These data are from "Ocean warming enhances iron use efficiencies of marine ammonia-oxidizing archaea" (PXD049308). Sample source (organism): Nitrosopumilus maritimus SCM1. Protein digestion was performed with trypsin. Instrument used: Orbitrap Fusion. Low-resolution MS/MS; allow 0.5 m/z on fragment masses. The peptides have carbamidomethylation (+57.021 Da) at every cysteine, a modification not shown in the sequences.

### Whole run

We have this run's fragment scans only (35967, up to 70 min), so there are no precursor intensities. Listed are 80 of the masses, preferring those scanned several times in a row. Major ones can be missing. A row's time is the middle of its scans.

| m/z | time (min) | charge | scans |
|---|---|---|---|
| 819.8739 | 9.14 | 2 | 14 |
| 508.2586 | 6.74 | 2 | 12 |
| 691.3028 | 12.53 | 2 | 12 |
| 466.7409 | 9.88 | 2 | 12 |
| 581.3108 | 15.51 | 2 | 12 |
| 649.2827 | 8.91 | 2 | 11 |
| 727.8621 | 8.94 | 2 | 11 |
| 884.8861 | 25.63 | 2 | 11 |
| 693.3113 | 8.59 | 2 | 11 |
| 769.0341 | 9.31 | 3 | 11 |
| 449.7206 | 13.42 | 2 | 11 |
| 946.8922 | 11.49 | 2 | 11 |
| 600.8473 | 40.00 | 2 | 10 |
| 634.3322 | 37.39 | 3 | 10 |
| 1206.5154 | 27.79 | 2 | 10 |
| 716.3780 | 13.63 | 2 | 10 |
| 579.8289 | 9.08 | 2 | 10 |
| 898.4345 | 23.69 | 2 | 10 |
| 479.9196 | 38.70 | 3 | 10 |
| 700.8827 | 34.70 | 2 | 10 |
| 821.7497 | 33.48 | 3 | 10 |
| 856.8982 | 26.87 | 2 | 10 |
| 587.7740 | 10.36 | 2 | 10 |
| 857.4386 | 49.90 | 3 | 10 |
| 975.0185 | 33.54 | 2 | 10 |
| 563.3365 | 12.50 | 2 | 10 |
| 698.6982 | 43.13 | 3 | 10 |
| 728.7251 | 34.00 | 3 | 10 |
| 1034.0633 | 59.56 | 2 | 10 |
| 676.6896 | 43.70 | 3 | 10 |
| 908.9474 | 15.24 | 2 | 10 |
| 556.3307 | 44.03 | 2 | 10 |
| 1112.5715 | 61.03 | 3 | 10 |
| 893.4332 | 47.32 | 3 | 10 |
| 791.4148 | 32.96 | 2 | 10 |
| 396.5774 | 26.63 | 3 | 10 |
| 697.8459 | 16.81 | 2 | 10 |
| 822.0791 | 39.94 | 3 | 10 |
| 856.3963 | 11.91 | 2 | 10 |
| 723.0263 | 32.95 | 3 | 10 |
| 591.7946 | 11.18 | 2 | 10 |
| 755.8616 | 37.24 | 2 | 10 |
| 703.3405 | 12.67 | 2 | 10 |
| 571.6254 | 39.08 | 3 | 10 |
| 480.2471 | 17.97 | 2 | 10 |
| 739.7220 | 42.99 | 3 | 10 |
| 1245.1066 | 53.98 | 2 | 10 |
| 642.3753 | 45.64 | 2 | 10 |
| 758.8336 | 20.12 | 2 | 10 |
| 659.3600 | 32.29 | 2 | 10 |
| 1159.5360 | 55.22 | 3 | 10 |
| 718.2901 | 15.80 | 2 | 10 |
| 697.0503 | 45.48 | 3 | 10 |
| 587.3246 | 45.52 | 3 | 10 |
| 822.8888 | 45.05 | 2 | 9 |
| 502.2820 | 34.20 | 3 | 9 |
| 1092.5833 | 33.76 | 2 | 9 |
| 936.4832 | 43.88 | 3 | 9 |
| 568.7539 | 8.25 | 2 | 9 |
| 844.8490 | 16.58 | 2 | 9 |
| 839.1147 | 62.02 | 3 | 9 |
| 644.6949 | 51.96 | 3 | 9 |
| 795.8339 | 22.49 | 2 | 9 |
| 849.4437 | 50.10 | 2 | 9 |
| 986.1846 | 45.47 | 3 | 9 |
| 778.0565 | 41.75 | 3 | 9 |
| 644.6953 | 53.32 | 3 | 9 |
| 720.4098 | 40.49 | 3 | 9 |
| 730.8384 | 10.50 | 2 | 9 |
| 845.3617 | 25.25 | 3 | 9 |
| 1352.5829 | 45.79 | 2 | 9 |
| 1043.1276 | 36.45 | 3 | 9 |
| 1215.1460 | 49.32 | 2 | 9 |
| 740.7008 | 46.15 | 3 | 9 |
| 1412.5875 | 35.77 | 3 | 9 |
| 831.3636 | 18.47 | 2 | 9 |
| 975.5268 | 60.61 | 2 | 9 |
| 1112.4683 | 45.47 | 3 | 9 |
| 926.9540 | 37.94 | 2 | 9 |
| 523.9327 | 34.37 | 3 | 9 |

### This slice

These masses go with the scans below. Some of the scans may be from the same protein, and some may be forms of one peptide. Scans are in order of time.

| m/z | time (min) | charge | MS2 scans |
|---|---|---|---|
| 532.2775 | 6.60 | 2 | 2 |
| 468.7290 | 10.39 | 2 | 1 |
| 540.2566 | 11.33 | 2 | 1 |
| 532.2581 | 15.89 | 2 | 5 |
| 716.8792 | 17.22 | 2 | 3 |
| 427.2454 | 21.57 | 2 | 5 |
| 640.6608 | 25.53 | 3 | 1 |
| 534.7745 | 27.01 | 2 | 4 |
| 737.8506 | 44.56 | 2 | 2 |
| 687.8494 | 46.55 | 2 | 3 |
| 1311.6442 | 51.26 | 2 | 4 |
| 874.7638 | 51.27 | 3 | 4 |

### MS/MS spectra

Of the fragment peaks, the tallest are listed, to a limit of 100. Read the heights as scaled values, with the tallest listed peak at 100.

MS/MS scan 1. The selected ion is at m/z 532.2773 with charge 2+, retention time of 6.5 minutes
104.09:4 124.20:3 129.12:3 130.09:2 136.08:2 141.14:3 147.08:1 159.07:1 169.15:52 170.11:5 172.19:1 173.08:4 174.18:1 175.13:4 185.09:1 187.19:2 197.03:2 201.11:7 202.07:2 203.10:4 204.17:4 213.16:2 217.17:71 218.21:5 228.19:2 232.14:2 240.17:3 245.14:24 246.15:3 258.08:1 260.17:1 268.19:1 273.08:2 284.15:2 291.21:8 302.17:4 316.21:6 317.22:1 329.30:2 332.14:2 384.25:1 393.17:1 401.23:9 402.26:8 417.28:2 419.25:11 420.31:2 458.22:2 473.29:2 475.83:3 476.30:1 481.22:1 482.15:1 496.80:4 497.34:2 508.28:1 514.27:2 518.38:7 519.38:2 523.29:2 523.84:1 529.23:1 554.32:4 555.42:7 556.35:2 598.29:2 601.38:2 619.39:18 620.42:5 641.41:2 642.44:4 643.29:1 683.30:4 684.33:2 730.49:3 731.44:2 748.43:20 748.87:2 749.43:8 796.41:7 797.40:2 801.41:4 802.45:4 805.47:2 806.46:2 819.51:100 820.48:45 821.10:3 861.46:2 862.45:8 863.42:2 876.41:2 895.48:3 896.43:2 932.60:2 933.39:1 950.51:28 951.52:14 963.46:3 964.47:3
Suggested sequence: IMAETVQSGK
Match probability: 99%
Alternatives: none
Source protein: Precorrin-2 C20-methyltransferase (Nmar_0058, A9A549)
Explained peaks:
- imm(M), 104.09
- y1-H2O+, 129.12
- y2+, 204.17
- a2+, 217.17
- b2+, 245.14
- y3+, 291.21
- b3+, 316.21
- y4-H2O+ or y8-H2O++, 401.23
- y4+, 419.25
- y4+ 13C, 420.31
- y9++, 475.83
- y5+, 518.38
- y5+ 13C, 519.38
- y6+, 619.39
- y6+ 13C, 620.42
- y7-H2O+, 730.49
- y7+, 748.43
- y8-H2O+, 801.41
- y8+, 819.51
- y8+ 13C, 820.48
- y9+, 950.51
- y9+ 13C, 951.52

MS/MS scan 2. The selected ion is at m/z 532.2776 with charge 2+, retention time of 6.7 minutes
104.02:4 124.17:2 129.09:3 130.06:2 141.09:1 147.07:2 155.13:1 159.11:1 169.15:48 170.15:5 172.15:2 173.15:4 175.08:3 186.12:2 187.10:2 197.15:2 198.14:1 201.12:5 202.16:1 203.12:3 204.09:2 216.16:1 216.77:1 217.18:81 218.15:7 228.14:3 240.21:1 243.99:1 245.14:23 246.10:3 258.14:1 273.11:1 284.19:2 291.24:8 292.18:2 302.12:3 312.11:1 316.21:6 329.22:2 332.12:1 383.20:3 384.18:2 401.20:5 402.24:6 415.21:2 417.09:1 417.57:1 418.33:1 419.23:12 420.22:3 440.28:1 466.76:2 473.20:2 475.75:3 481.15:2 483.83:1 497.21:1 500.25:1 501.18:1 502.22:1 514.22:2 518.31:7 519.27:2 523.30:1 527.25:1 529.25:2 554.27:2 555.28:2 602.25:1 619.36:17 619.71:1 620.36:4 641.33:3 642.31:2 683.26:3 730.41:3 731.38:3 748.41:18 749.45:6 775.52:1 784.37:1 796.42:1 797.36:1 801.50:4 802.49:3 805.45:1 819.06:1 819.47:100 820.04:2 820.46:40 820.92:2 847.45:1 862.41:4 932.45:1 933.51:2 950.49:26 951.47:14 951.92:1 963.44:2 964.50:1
The same precursor as scan 1 and at about the same time. Recurring here: that scan's b3+, y3+, y4+, y6+, y7+, y8+, y9+ and y9++.
Suggested sequence: IMAETVQSGK
Match probability: 99%
Alternatives: none
Source protein: Precorrin-2 C20-methyltransferase (Nmar_0058, A9A549)
Explained peaks:
- imm(M), 104.02
- y1-H2O+, 129.09
- a2+, 217.18
- b2+, 245.14
- y3+, 291.24
- b3+, 316.21
- y4-NH3+, 402.24
- y4+, 419.23
- y4+ 13C, 420.22
- y9++, 475.75
- y6+, 619.36
- y7-H2O+, 730.41
- y7-NH3+, 731.38
- y7+, 748.41
- y7+ 13C, 749.45
- y8-H2O+, 801.50
- y8+, 819.47
- y9-NH3+, 933.51
- y9+, 950.49
- y9+ 13C, 951.47

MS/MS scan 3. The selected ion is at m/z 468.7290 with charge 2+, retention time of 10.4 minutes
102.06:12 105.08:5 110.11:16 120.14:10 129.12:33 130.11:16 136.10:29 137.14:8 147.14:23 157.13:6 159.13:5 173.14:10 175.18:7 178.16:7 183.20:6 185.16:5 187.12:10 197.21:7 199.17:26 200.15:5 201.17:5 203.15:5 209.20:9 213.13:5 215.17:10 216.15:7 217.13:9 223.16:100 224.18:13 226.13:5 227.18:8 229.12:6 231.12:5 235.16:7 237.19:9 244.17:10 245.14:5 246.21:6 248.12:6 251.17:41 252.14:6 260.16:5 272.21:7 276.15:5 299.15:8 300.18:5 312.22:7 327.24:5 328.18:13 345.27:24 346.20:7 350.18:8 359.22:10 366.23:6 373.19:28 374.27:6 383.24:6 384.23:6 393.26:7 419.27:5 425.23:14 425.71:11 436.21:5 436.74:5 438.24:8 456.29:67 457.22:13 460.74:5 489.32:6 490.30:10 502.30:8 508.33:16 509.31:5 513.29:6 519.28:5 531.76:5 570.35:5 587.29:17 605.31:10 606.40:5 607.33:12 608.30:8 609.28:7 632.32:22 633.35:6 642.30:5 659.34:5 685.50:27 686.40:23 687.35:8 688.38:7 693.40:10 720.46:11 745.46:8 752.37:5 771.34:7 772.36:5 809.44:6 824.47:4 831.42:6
Suggested sequence: SYVMPPDK
Match probability: 99%
Alternatives: none
Source protein: Pyruvate carboxyltransferase (Nmar_0140, A9A1R9)
Explained peaks:
- y1-H2O+, 129.12
- imm(Y), 136.10
- y1+, 147.14
- a2+, 223.16
- y2-H2O+, 244.17
- b2+, 251.17
- b3+, 350.18
- y3+, 359.22
- y7++, 425.23
- y4-H2O+, 438.24
- y4+, 456.29
- y4+ 13C, 457.22
- y5-NH3+, 570.35
- y5+, 587.29
- y6+, 686.40
- y6+ 13C, 687.35
- y7-H2O+, 831.42

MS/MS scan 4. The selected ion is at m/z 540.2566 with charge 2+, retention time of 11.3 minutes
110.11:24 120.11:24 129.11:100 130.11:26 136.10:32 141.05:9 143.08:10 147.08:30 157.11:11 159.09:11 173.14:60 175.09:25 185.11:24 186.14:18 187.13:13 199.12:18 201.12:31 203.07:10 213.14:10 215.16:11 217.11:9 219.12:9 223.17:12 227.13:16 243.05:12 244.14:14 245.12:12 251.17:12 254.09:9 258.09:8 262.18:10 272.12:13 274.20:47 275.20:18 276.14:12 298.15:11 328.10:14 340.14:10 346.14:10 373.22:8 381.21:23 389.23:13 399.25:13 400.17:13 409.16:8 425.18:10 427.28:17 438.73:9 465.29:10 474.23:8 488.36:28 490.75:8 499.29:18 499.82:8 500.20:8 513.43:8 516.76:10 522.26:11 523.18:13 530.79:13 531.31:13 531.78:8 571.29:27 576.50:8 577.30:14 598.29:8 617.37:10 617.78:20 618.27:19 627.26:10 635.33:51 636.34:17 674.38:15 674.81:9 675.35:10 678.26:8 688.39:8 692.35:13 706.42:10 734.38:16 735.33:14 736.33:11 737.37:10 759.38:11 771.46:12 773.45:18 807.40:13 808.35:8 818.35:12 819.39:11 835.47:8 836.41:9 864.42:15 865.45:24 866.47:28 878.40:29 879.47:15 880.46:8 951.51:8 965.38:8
Suggested sequence: EDTVM[Oxidation]VDVR
Match probability: 99%
Alternatives: none
Source protein: Sulfurtransferase (Nmar_0441, A9A5D8)
Explained peaks:
- y1-H2O+, 157.11
- y1+, 175.09
- a2+, 217.11
- b2-H2O+, 227.13
- y2+, 274.20
- b3-H2O+, 328.10
- b3+, 346.14
- y3+, 389.23
- y7-H2O++, 409.16
- b4-H2O+, 427.28
- y4+, 488.36
- parent-H2O++, 531.31
- y5+, 635.33
- y5+ 13C, 636.34
- y6+, 734.38
- y7+, 835.47

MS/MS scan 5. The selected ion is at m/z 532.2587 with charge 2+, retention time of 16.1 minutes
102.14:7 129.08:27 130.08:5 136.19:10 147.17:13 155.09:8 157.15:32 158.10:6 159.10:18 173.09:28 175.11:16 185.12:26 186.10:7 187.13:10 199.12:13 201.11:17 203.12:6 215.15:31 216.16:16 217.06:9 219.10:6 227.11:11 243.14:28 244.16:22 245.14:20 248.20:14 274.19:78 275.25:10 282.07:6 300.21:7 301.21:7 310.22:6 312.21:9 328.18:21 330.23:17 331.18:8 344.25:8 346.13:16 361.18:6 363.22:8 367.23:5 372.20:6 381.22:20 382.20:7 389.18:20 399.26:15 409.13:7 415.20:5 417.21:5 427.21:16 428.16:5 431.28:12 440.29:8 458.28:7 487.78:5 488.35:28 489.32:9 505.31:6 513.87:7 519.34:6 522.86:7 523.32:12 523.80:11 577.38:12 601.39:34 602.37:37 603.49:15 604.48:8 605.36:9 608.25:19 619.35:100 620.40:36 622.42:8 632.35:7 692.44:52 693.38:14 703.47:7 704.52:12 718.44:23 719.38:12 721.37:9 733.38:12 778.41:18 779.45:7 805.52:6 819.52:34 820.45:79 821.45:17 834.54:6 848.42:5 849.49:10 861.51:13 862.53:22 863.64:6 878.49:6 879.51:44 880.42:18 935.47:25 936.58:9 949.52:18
Compared with scan 4, the neutral mass is about 16.00 Da lighter. Recurring here: that scan's b3+, y1+, y2+, y3+ and y4+. Shifted by that mass: that scan's y5+ to 619.35, y6+ to 718.44, y7+ to 819.52.
Suggested sequence: EDTVMVDVR
Match probability: 99%
Alternatives: none
Source protein: Sulfurtransferase (Nmar_0441, A9A5D8)
Explained peaks:
- a1+, 102.14
- y1-H2O+, 157.15
- y1+, 175.11
- b2-H2O+, 227.11
- b2+, 245.14
- y2+, 274.19
- y5++, 310.22
- b3-H2O+, 328.18
- b3+, 346.13
- y3-NH3+, 372.20
- y3+, 389.18
- a4+, 417.21
- b4-H2O+, 427.21
- b4-H2O+ 13C, 428.16
- y4+, 488.35
- y4+ 13C, 489.32
- parent-H2O++, 523.32
- y5-NH3+, 602.37
- y5-NH3+ 13C, 603.49
- y5+, 619.35
- y5+ 13C, 620.40
- y6+, 718.44
- y6+ 13C, 719.38
- y7+, 819.52

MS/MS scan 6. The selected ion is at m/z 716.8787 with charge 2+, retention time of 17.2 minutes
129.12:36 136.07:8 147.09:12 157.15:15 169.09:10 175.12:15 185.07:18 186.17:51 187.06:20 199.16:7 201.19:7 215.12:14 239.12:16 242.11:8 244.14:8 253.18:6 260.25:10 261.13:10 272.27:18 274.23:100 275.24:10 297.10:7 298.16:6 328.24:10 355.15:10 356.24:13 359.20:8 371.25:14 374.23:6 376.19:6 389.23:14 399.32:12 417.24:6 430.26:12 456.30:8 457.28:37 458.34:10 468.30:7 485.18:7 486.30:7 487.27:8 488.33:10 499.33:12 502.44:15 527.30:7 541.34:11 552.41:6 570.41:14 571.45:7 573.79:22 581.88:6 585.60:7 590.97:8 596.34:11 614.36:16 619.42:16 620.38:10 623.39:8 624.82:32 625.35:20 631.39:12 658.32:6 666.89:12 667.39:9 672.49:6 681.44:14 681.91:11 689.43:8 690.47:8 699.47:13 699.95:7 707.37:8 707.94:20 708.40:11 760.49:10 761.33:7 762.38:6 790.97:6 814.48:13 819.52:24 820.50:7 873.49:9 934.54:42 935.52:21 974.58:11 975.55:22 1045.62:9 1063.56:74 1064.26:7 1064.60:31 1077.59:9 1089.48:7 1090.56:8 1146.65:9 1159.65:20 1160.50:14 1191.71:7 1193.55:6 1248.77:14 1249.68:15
Against scan 5, the neutral mass is about 369.24 Da heavier. Shared peaks include scan 5's y1+, y2+, y3+, y4+, y5+ and y7+. Shifted by that mass: scan 5's b2+ to 614.36 (b6+ here).
Suggested sequence: ALGKEDTVMVDVR
Match probability: 99%
Alternatives: none
Source protein: Sulfurtransferase (Nmar_0441, A9A5D8)
Explained peaks:
- a2+ or y1-H2O+, 157.15
- y1+, 175.12
- b2+, 185.07
- b3+, 242.11
- y2+, 274.23
- y3-H2O+, 371.25
- y3+, 389.23
- y4+, 488.33
- b5+, 499.33
- b6-H2O+ or y10++, 596.34
- b6+, 614.36
- y5+, 619.42
- y11++, 624.82
- y12-H2O++, 672.49
- y12++, 681.44
- parent-H2O++, 707.94
- b8+, 814.48
- y7+, 819.52
- y7+ 13C, 820.50
- y8+, 934.54
- y8+ 13C, 935.52
- y9+, 1063.56
- b11+, 1159.65
- b11+ 13C, 1160.50
- y10+, 1191.71
- y11+, 1248.77

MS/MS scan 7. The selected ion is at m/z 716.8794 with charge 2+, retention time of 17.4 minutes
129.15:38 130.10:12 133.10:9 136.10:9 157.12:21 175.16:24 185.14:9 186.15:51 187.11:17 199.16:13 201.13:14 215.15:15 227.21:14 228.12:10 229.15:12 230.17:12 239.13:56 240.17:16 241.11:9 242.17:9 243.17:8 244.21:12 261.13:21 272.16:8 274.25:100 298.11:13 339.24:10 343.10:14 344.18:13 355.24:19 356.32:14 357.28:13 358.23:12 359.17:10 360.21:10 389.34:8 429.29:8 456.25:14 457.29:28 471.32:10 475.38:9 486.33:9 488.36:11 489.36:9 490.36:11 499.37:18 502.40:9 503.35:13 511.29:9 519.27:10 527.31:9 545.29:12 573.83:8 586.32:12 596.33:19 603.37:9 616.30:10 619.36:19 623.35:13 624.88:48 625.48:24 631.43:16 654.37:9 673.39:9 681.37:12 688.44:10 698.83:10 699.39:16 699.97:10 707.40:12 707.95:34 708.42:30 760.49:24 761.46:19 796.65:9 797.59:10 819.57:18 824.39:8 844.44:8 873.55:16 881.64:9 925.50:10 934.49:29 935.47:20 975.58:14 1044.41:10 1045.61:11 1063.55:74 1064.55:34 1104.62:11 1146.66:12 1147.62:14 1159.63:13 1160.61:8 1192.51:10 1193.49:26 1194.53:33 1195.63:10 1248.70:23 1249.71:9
The same precursor as scan 6 and at about the same time. Recurring here: that scan's y4+, y5+, y7+, y8+, y9+, y11+, y11++ and y12++.
Suggested sequence: ALGKEDTVMVDVR
Match probability: 99%
Alternatives: none
Source protein: Sulfurtransferase (Nmar_0441, A9A5D8)
Explained peaks:
- a2+ or y1-H2O+, 157.12
- y1+, 175.16
- b2+, 185.14
- b3+, 242.17
- y2+, 274.25
- y3+, 389.34
- a5+ or y4-NH3+, 471.32
- y4+, 488.36
- b5+, 499.37
- b6-H2O+ or y10++, 596.33
- y5+, 619.36
- y11++, 624.88
- y12++, 681.37
- parent-H2O++, 707.95
- y7+, 819.57
- y8+, 934.49
- y8+ 13C, 935.47
- y9+, 1063.55
- y9+ 13C, 1064.55
- b11+, 1159.63
- b11+ 13C, 1160.61
- y11+, 1248.70
- y11+ 13C, 1249.71

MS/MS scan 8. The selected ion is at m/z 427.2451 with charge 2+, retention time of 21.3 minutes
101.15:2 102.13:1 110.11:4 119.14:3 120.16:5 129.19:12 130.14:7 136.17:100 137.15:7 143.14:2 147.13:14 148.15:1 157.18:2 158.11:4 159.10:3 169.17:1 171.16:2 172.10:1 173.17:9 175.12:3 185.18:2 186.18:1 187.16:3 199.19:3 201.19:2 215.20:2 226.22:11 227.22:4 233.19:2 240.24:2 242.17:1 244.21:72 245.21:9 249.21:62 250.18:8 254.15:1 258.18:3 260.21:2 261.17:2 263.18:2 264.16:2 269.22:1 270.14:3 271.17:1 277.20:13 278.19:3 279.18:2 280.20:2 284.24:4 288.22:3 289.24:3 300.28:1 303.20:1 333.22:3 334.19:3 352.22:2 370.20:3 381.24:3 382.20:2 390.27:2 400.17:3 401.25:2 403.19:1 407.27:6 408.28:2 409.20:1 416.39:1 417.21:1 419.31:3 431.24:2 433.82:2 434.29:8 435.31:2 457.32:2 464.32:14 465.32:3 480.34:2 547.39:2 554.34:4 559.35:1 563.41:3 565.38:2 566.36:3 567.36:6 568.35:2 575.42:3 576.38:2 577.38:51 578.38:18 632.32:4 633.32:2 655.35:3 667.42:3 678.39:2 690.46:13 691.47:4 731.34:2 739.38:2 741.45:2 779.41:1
Suggested sequence: YLLGYPK
Match probability: 99%
Alternatives: none
Source protein: Sulfurtransferase (Nmar_0441, A9A5D8)
Explained peaks:
- y1-H2O+, 129.19
- y1+, 147.13
- y2-H2O+, 226.22
- y2+, 244.21
- a2+, 249.21
- b2+, 277.20
- y3+, 407.27
- y3+ 13C, 408.28
- y4+, 464.32
- y4+ 13C, 465.32
- y5+, 577.38
- y5+ 13C, 578.38
- y6+, 690.46
- y6+ 13C, 691.47

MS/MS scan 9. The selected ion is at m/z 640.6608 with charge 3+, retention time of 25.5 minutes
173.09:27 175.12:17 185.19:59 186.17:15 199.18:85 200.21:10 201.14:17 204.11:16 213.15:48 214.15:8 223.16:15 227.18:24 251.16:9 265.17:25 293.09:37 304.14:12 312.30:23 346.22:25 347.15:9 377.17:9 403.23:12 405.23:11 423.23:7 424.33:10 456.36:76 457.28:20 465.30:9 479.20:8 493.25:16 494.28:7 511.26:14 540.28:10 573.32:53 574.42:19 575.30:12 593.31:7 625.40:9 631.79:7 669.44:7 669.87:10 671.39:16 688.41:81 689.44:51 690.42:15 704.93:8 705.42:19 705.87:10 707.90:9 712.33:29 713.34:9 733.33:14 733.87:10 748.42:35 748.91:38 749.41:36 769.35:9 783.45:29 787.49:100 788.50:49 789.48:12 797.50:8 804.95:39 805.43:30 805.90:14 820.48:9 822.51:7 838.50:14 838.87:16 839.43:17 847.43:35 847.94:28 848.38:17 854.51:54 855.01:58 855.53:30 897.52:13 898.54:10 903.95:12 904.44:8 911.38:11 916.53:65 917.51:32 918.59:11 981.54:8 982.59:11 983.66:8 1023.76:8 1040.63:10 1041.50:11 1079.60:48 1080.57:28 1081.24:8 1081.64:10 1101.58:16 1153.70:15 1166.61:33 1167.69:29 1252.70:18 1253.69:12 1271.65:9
Suggested sequence: LIEVGHGLGFNASNSGYGK
Match probability: 99%
Alternatives: none
Source protein: Pyruvate carboxyltransferase (Nmar_0140, A9A1R9)
Explained peaks:
- a2+, 199.18
- y2+, 204.11
- b2+, 227.18
- y4+, 424.33
- y5-H2O+, 493.25
- y5+, 511.26
- y6+, 625.40
- b7-H2O+, 688.41
- y14++, 704.93
- y7+, 712.33
- y7+ 13C, 713.34
- y15++, 733.33
- b15++, 748.91
- y8+, 783.45
- y17++, 847.43
- y9+, 897.52
- y18++, 903.95
- b10+, 1023.76
- y11+, 1101.58
- y13+, 1271.65

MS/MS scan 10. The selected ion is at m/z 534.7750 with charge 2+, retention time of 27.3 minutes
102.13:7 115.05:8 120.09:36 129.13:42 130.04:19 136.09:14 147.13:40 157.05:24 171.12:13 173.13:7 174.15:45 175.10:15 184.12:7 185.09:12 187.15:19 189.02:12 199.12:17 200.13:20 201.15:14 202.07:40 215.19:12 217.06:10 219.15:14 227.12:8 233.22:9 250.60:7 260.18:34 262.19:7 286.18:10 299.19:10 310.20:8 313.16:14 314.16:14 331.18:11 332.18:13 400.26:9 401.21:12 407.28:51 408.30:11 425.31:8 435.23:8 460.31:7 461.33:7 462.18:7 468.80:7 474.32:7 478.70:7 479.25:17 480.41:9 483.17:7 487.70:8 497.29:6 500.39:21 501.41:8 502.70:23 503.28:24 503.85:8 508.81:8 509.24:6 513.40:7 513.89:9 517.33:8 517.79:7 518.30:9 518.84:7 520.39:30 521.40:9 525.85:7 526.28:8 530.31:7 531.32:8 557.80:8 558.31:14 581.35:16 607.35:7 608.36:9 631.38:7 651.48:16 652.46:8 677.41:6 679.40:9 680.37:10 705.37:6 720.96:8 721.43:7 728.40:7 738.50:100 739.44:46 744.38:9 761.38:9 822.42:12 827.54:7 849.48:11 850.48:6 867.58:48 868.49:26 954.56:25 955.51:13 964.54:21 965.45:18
Suggested sequence: NSESMIFLK
Match probability: 99%
Alternatives: none
Source protein: Precorrin-2 C20-methyltransferase (Nmar_0058, A9A549)
Explained peaks:
- imm(F), 120.09
- y1-H2O+, 129.13
- y1+, 147.13
- a2+, 174.15
- b2-H2O+, 184.12
- b2-NH3+, 185.09
- b2+, 202.07
- y2+, 260.18
- b3-H2O+, 313.16
- b3+, 331.18
- b4-H2O+, 400.26
- b4-NH3+, 401.21
- y3+, 407.28
- y3+ 13C, 408.30
- y4+, 520.39
- y4+ 13C, 521.40
- parent-H2O++, 525.85
- b5-H2O+, 531.32
- y5+, 651.48
- y5+ 13C, 652.46
- y6-NH3+, 721.43
- y6+, 738.50
- y6+ 13C, 739.44
- y7-H2O+, 849.48
- y7+, 867.58
- y7+ 13C, 868.49
- y8+, 954.56
- y8+ 13C, 955.51

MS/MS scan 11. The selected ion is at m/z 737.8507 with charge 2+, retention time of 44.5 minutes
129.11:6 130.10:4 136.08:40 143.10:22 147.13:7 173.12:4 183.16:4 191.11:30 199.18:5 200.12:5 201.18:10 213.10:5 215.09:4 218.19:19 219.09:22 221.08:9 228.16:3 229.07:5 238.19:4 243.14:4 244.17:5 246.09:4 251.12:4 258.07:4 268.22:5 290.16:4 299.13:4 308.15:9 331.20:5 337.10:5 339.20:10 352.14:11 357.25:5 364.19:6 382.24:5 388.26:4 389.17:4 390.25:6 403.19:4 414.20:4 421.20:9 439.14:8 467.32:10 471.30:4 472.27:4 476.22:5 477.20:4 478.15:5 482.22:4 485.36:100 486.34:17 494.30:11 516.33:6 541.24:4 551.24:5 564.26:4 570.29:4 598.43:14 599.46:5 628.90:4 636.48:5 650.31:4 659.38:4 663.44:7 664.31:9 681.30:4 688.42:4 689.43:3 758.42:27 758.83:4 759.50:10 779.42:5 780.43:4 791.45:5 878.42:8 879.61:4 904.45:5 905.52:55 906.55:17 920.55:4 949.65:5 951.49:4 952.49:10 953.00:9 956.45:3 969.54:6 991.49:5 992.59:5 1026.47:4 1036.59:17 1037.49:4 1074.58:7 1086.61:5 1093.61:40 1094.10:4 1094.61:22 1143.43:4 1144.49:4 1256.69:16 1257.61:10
Suggested sequence: SMYGMFCIPGIAK
Match probability: 99%
Alternatives: none
Source protein: Pyruvate carboxyltransferase (Nmar_0140, A9A1R9)
Explained peaks:
- y1-H2O+, 129.11
- imm(Y), 136.08
- y1+, 147.13
- a2+, 191.11
- y2-NH3+ or b2-H2O+, 201.18
- y2+, 218.19
- b2+, 219.09
- y3+, 331.20
- b3-H2O+, 364.19
- b3+, 382.24
- y4+, 388.26
- b4-H2O+, 421.20
- b4+, 439.14
- y5-H2O+, 467.32
- y5+, 485.36
- y5+ 13C, 486.34
- b5+, 570.29
- y6+, 598.43
- y6+ 13C, 599.46
- y11++, 628.90
- y7+, 758.42
- y8+, 905.52
- y8+ 13C, 906.55
- y9+, 1036.59
- y9+ 13C, 1037.49
- y10+, 1093.61
- y11+, 1256.69
- b11+, 1257.61

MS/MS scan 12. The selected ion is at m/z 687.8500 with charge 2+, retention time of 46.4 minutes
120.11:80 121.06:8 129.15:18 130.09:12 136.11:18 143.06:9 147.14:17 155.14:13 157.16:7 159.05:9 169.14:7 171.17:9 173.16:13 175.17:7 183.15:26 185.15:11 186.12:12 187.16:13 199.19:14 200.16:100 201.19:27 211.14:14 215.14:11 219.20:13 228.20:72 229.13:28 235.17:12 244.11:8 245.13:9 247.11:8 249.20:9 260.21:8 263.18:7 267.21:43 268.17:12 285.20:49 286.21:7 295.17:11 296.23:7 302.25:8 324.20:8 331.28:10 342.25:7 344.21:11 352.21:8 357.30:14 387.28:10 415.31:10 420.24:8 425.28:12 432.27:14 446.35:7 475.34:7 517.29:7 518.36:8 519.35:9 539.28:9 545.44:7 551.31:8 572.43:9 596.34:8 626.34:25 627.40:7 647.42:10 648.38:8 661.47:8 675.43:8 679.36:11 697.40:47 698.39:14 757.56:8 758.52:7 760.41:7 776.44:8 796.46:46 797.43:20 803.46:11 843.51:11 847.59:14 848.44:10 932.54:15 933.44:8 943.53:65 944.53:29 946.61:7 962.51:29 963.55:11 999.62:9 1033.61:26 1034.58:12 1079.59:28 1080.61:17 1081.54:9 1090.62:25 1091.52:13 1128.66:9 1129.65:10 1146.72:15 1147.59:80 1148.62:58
Suggested sequence: NLGFFVASNFMK
Match probability: 99%
Alternatives: none
Source protein: Pyruvate carboxyltransferase (Nmar_0140, A9A1R9)
Explained peaks:
- imm(F), 120.11
- y1-H2O+, 129.15
- y1+, 147.14
- a2+, 200.16
- b2-NH3+, 211.14
- b2+, 228.20
- y2-H2O+, 260.21
- b3-H2O+, 267.21
- b3+, 285.20
- b4-NH3+, 415.31
- y3+, 425.28
- b4+, 432.27
- y4+, 539.28
- a5+, 551.31
- y5+, 626.34
- y5+ 13C, 627.40
- y6+, 697.40
- y6+ 13C, 698.39
- y7+, 796.46
- y7+ 13C, 797.43
- b9-H2O+, 932.54
- b9-H2O+ 13C, 933.44
- y8+, 943.53
- y8+ 13C, 944.53
- b10-H2O+, 1079.59
- b10-H2O+ 13C, 1080.61
- y9+, 1090.62
- y9+ 13C, 1091.52
- y10+, 1147.59
- y10+ 13C, 1148.62

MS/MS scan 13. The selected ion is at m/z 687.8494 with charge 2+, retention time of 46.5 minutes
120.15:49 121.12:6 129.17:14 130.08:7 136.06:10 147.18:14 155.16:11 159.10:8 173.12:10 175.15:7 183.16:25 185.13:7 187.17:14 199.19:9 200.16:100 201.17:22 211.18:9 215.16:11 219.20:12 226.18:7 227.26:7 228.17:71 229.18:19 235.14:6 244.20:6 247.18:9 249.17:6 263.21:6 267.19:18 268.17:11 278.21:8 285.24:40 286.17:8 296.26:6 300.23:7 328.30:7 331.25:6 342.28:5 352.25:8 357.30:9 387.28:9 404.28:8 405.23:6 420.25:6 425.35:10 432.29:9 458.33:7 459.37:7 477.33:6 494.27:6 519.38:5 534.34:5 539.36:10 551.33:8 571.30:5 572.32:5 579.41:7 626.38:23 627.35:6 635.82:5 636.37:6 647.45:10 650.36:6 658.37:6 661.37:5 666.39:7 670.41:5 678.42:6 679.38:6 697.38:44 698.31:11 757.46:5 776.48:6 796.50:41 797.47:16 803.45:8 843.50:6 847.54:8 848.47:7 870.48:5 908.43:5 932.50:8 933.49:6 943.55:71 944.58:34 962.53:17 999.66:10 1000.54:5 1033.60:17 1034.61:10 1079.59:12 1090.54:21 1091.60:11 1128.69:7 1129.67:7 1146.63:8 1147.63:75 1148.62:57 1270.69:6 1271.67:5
The same precursor as scan 12 and at about the same time. Recurring here: scan 12's y3+, y4+, y5+, y6+, y7+, y8+, y9+ and y10+.
Suggested sequence: NLGFFVASNFMK
Match probability: 99%
Alternatives: none
Source protein: Pyruvate carboxyltransferase (Nmar_0140, A9A1R9)
Explained peaks:
- imm(F), 120.15
- y1-H2O+, 129.17
- y1+, 147.18
- a2+, 200.16
- b2-NH3+, 211.18
- b2+, 228.17
- b3-H2O+, 267.19
- y2+, 278.21
- b3+, 285.24
- a4+, 404.28
- y3+, 425.35
- b4+, 432.29
- y4+, 539.36
- a5+, 551.33
- b5+, 579.41
- y5+, 626.38
- y5+ 13C, 627.35
- b6-NH3+, 661.37
- b6+, 678.42
- y6+, 697.38
- y6+ 13C, 698.31
- y7+, 796.50
- y7+ 13C, 797.47
- b9-H2O+, 932.50
- y8+, 943.55
- y8+ 13C, 944.58
- b10-H2O+, 1079.59
- y9+, 1090.54
- y9+ 13C, 1091.60
- y10-H2O+, 1129.67
- y10+, 1147.63
- y10+ 13C, 1148.62

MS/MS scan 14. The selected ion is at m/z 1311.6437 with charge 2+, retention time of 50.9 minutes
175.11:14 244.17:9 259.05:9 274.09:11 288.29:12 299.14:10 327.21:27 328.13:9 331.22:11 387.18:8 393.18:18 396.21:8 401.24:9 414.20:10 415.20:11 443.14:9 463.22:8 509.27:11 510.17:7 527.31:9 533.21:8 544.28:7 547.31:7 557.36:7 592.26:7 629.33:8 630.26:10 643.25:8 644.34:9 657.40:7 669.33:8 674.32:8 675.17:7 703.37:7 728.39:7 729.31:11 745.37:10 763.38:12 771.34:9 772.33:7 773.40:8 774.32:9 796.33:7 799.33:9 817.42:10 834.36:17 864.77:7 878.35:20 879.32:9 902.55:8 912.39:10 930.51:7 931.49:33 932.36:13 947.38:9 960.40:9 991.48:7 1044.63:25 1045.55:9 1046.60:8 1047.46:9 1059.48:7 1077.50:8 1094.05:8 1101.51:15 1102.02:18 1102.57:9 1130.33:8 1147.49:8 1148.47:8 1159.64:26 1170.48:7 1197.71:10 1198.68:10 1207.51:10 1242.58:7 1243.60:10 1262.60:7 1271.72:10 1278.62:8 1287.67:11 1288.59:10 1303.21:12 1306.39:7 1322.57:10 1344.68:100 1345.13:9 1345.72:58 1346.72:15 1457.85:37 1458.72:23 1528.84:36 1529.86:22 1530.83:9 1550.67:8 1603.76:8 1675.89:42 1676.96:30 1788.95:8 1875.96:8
Suggested sequence: ESGFPDNSIFAIGQDLGTENEIIR
Match probability: 99%
Alternatives: none
Source protein: Precorrin-2 C20-methyltransferase (Nmar_0058, A9A549)
Explained peaks:
- y1+, 175.11
- b3+, 274.09
- y2+, 288.29
- a4+, 393.18
- y3+, 401.24
- y5+, 644.34
- b7-H2O+, 729.31
- y6+, 773.40
- b8-NH3+, 817.42
- b8+, 834.36
- b9-NH3+, 930.51
- y8+, 931.49
- y8+ 13C, 932.36
- b9+, 947.38
- y9+, 1044.63
- y9+ 13C, 1045.55
- b10-NH3+, 1077.50
- y20++, 1101.51
- b11-H2O+, 1147.49
- b11-NH3+, 1148.47
- y10+, 1159.64
- b12+, 1278.62
- y11+, 1287.67
- y11+ 13C, 1288.59
- y12+, 1344.68
- y13+, 1457.85
- y13+ 13C, 1458.72
- y14+, 1528.84
- y14+ 13C, 1529.86
- y15+, 1675.89
- y15+ 13C, 1676.96
- y16+, 1788.95
- y17+, 1875.96

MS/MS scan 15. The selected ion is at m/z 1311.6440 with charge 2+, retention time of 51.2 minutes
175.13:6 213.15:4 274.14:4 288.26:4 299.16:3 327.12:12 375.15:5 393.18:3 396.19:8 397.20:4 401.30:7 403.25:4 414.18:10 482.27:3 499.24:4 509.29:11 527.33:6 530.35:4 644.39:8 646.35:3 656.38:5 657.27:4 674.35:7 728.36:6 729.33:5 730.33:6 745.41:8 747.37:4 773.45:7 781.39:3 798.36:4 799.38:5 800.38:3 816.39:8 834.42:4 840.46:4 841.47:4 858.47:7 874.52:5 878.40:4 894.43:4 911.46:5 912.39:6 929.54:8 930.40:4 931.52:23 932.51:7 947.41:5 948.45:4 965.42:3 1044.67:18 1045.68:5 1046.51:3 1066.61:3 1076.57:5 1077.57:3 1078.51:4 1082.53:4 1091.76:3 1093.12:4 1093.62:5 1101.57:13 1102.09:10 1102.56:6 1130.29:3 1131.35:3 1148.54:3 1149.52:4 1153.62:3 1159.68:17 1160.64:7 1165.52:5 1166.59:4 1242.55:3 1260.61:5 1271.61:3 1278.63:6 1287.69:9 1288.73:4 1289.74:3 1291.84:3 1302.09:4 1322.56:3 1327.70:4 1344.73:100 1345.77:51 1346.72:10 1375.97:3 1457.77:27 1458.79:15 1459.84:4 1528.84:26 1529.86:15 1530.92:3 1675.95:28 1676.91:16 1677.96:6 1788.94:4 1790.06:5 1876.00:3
Same precursor as scan 14 and at about the same time. Recurring here: scan 14's y11+, y12+, y13+, y14+, y15+, y16+, y17+ and y20++.
Suggested sequence: ESGFPDNSIFAIGQDLGTENEIIR
Match probability: 99%
Alternatives: none
Source protein: Precorrin-2 C20-methyltransferase (Nmar_0058, A9A549)
Explained peaks:
- y1+, 175.13
- b3+, 274.14
- y2+, 288.26
- a4+, 393.18
- y3+, 401.30
- b4-H2O+, 403.25
- y4+, 530.35
- y5+, 644.39
- b7-NH3+, 730.33
- b7+, 747.37
- y6+, 773.45
- b8-H2O+, 816.39
- b8+, 834.42
- y7+, 874.52
- y8+, 931.52
- y8+ 13C, 932.51
- b9+, 947.41
- y9+, 1044.67
- y9+ 13C, 1045.68
- a10+, 1066.61
- b10-H2O+, 1076.57
- y20++, 1101.57
- b11-NH3+, 1148.54
- y10+, 1159.68
- y10+ 13C, 1160.64
- b11+, 1165.52
- b11+ 13C, 1166.59
- b12-H2O+, 1260.61
- b12+, 1278.63
- y11+, 1287.69
- y11+ 13C, 1288.73
- y12-NH3+, 1327.70
- y12+, 1344.73
- y12+ 13C, 1345.77
- y13+, 1457.77
- y13+ 13C, 1458.79
- y14+, 1528.84
- y14+ 13C, 1529.86
- y15+, 1675.95
- y15+ 13C, 1676.91
- y16+, 1788.94
- y16+ 13C, 1790.06
- y17+, 1876.00

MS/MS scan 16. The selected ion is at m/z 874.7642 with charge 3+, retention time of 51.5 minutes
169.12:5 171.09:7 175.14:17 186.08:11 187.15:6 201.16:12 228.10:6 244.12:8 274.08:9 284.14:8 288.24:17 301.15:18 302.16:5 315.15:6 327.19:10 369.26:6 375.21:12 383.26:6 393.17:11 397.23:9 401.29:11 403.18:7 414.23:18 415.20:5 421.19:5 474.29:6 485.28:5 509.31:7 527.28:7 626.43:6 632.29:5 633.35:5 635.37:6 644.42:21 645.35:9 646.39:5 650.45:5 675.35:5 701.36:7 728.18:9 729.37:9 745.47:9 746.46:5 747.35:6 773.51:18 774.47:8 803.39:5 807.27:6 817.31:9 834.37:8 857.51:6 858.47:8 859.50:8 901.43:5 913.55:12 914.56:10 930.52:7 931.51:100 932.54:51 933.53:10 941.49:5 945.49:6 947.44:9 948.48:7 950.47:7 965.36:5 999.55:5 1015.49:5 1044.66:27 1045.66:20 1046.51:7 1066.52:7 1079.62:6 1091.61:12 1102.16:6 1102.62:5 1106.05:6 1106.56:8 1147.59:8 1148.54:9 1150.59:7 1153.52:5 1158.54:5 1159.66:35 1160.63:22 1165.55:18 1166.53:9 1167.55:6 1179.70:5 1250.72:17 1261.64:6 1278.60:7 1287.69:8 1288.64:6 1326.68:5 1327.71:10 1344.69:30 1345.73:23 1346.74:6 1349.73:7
Same neutral mass as scan 14, at another charge. The peaks in common include scan 14's y3+, y5+, y6+, y8+, y9+, y10+, y11+ and y12+.
Suggested sequence: ESGFPDNSIFAIGQDLGTENEIIR
Match probability: 99%
Alternatives: none
Source protein: Precorrin-2 C20-methyltransferase (Nmar_0058, A9A549)
Explained peaks:
- y1+, 175.14
- y3++, 201.16
- b3+, 274.08
- y2+, 288.24
- y3-H2O+, 383.26
- a4+, 393.17
- y3+, 401.29
- b4-H2O+, 403.18
- b4+, 421.19
- y5-H2O+, 626.43
- b6+, 633.35
- y5+, 644.42
- y5+ 13C, 645.35
- y13++ or b7-H2O+, 729.37
- b7+, 747.35
- y6+, 773.51
- y6+ 13C, 774.47
- b8-NH3+, 817.31
- b8+, 834.37
- y7-NH3+, 857.51
- y8-H2O+, 913.55
- y8+, 931.51
- y8+ 13C, 932.54
- b9+, 947.44
- b9+ 13C, 948.48
- y9+, 1044.66
- y9+ 13C, 1045.66
- a10+, 1066.52
- b11-H2O+, 1147.59
- b11-NH3+, 1148.54
- y10+, 1159.66
- y10+ 13C, 1160.63
- b11+, 1165.55
- b11+ 13C, 1166.53
- b12-NH3+, 1261.64
- b12+, 1278.60
- y11+, 1287.69
- y11+ 13C, 1288.64
- y12-H2O+, 1326.68
- y12-NH3+, 1327.71
- y12+, 1344.69
- y12+ 13C, 1345.73

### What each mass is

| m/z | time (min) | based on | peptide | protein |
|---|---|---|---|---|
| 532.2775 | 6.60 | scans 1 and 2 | IMAETVQSGK | Precorrin-2 C20-methyltransferase (A9A549) |
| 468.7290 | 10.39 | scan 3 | SYVMPPDK | Pyruvate carboxyltransferase (A9A1R9) |
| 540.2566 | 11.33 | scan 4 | EDTVM[Oxidation]VDVR | Sulfurtransferase (A9A5D8) |
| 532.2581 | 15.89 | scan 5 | EDTVMVDVR | Sulfurtransferase (A9A5D8) |
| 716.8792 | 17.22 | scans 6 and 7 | ALGKEDTVMVDVR | Sulfurtransferase (A9A5D8) |
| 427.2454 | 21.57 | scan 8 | YLLGYPK | Sulfurtransferase (A9A5D8) |
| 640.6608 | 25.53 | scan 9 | LIEVGHGLGFNASNSGYGK | Pyruvate carboxyltransferase (A9A1R9) |
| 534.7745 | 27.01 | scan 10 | NSESMIFLK | Precorrin-2 C20-methyltransferase (A9A549) |
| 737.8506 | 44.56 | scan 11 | SMYGMFCIPGIAK | Pyruvate carboxyltransferase (A9A1R9) |
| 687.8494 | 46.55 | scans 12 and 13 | NLGFFVASNFMK | Pyruvate carboxyltransferase (A9A1R9) |
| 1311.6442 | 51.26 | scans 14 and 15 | ESGFPDNSIFAIGQDLGTENEIIR | Precorrin-2 C20-methyltransferase (A9A549) |
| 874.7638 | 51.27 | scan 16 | ESGFPDNSIFAIGQDLGTENEIIR | Precorrin-2 C20-methyltransferase (A9A549) |

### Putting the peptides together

- Scans 1, 2, 10, 14, 15 and 16: 3 peptides of Precorrin-2 C20-methyltransferase (Nmar_0058, A9A549). These scans cover residues 84-93, 170-178 and 192-215 of its 240 residues.
- Scans 3, 9, 11, 12 and 13: 4 peptides of Pyruvate carboxyltransferase (Nmar_0140, A9A1R9). These scans cover residues 42-60, 79-91 and 127-146 of its 352 residues.
- Scans 4, 5, 6, 7 and 8: 3 peptides of Sulfurtransferase (Nmar_0441, A9A5D8). These scans cover residues 157-169 and 254-260 of its 281 residues.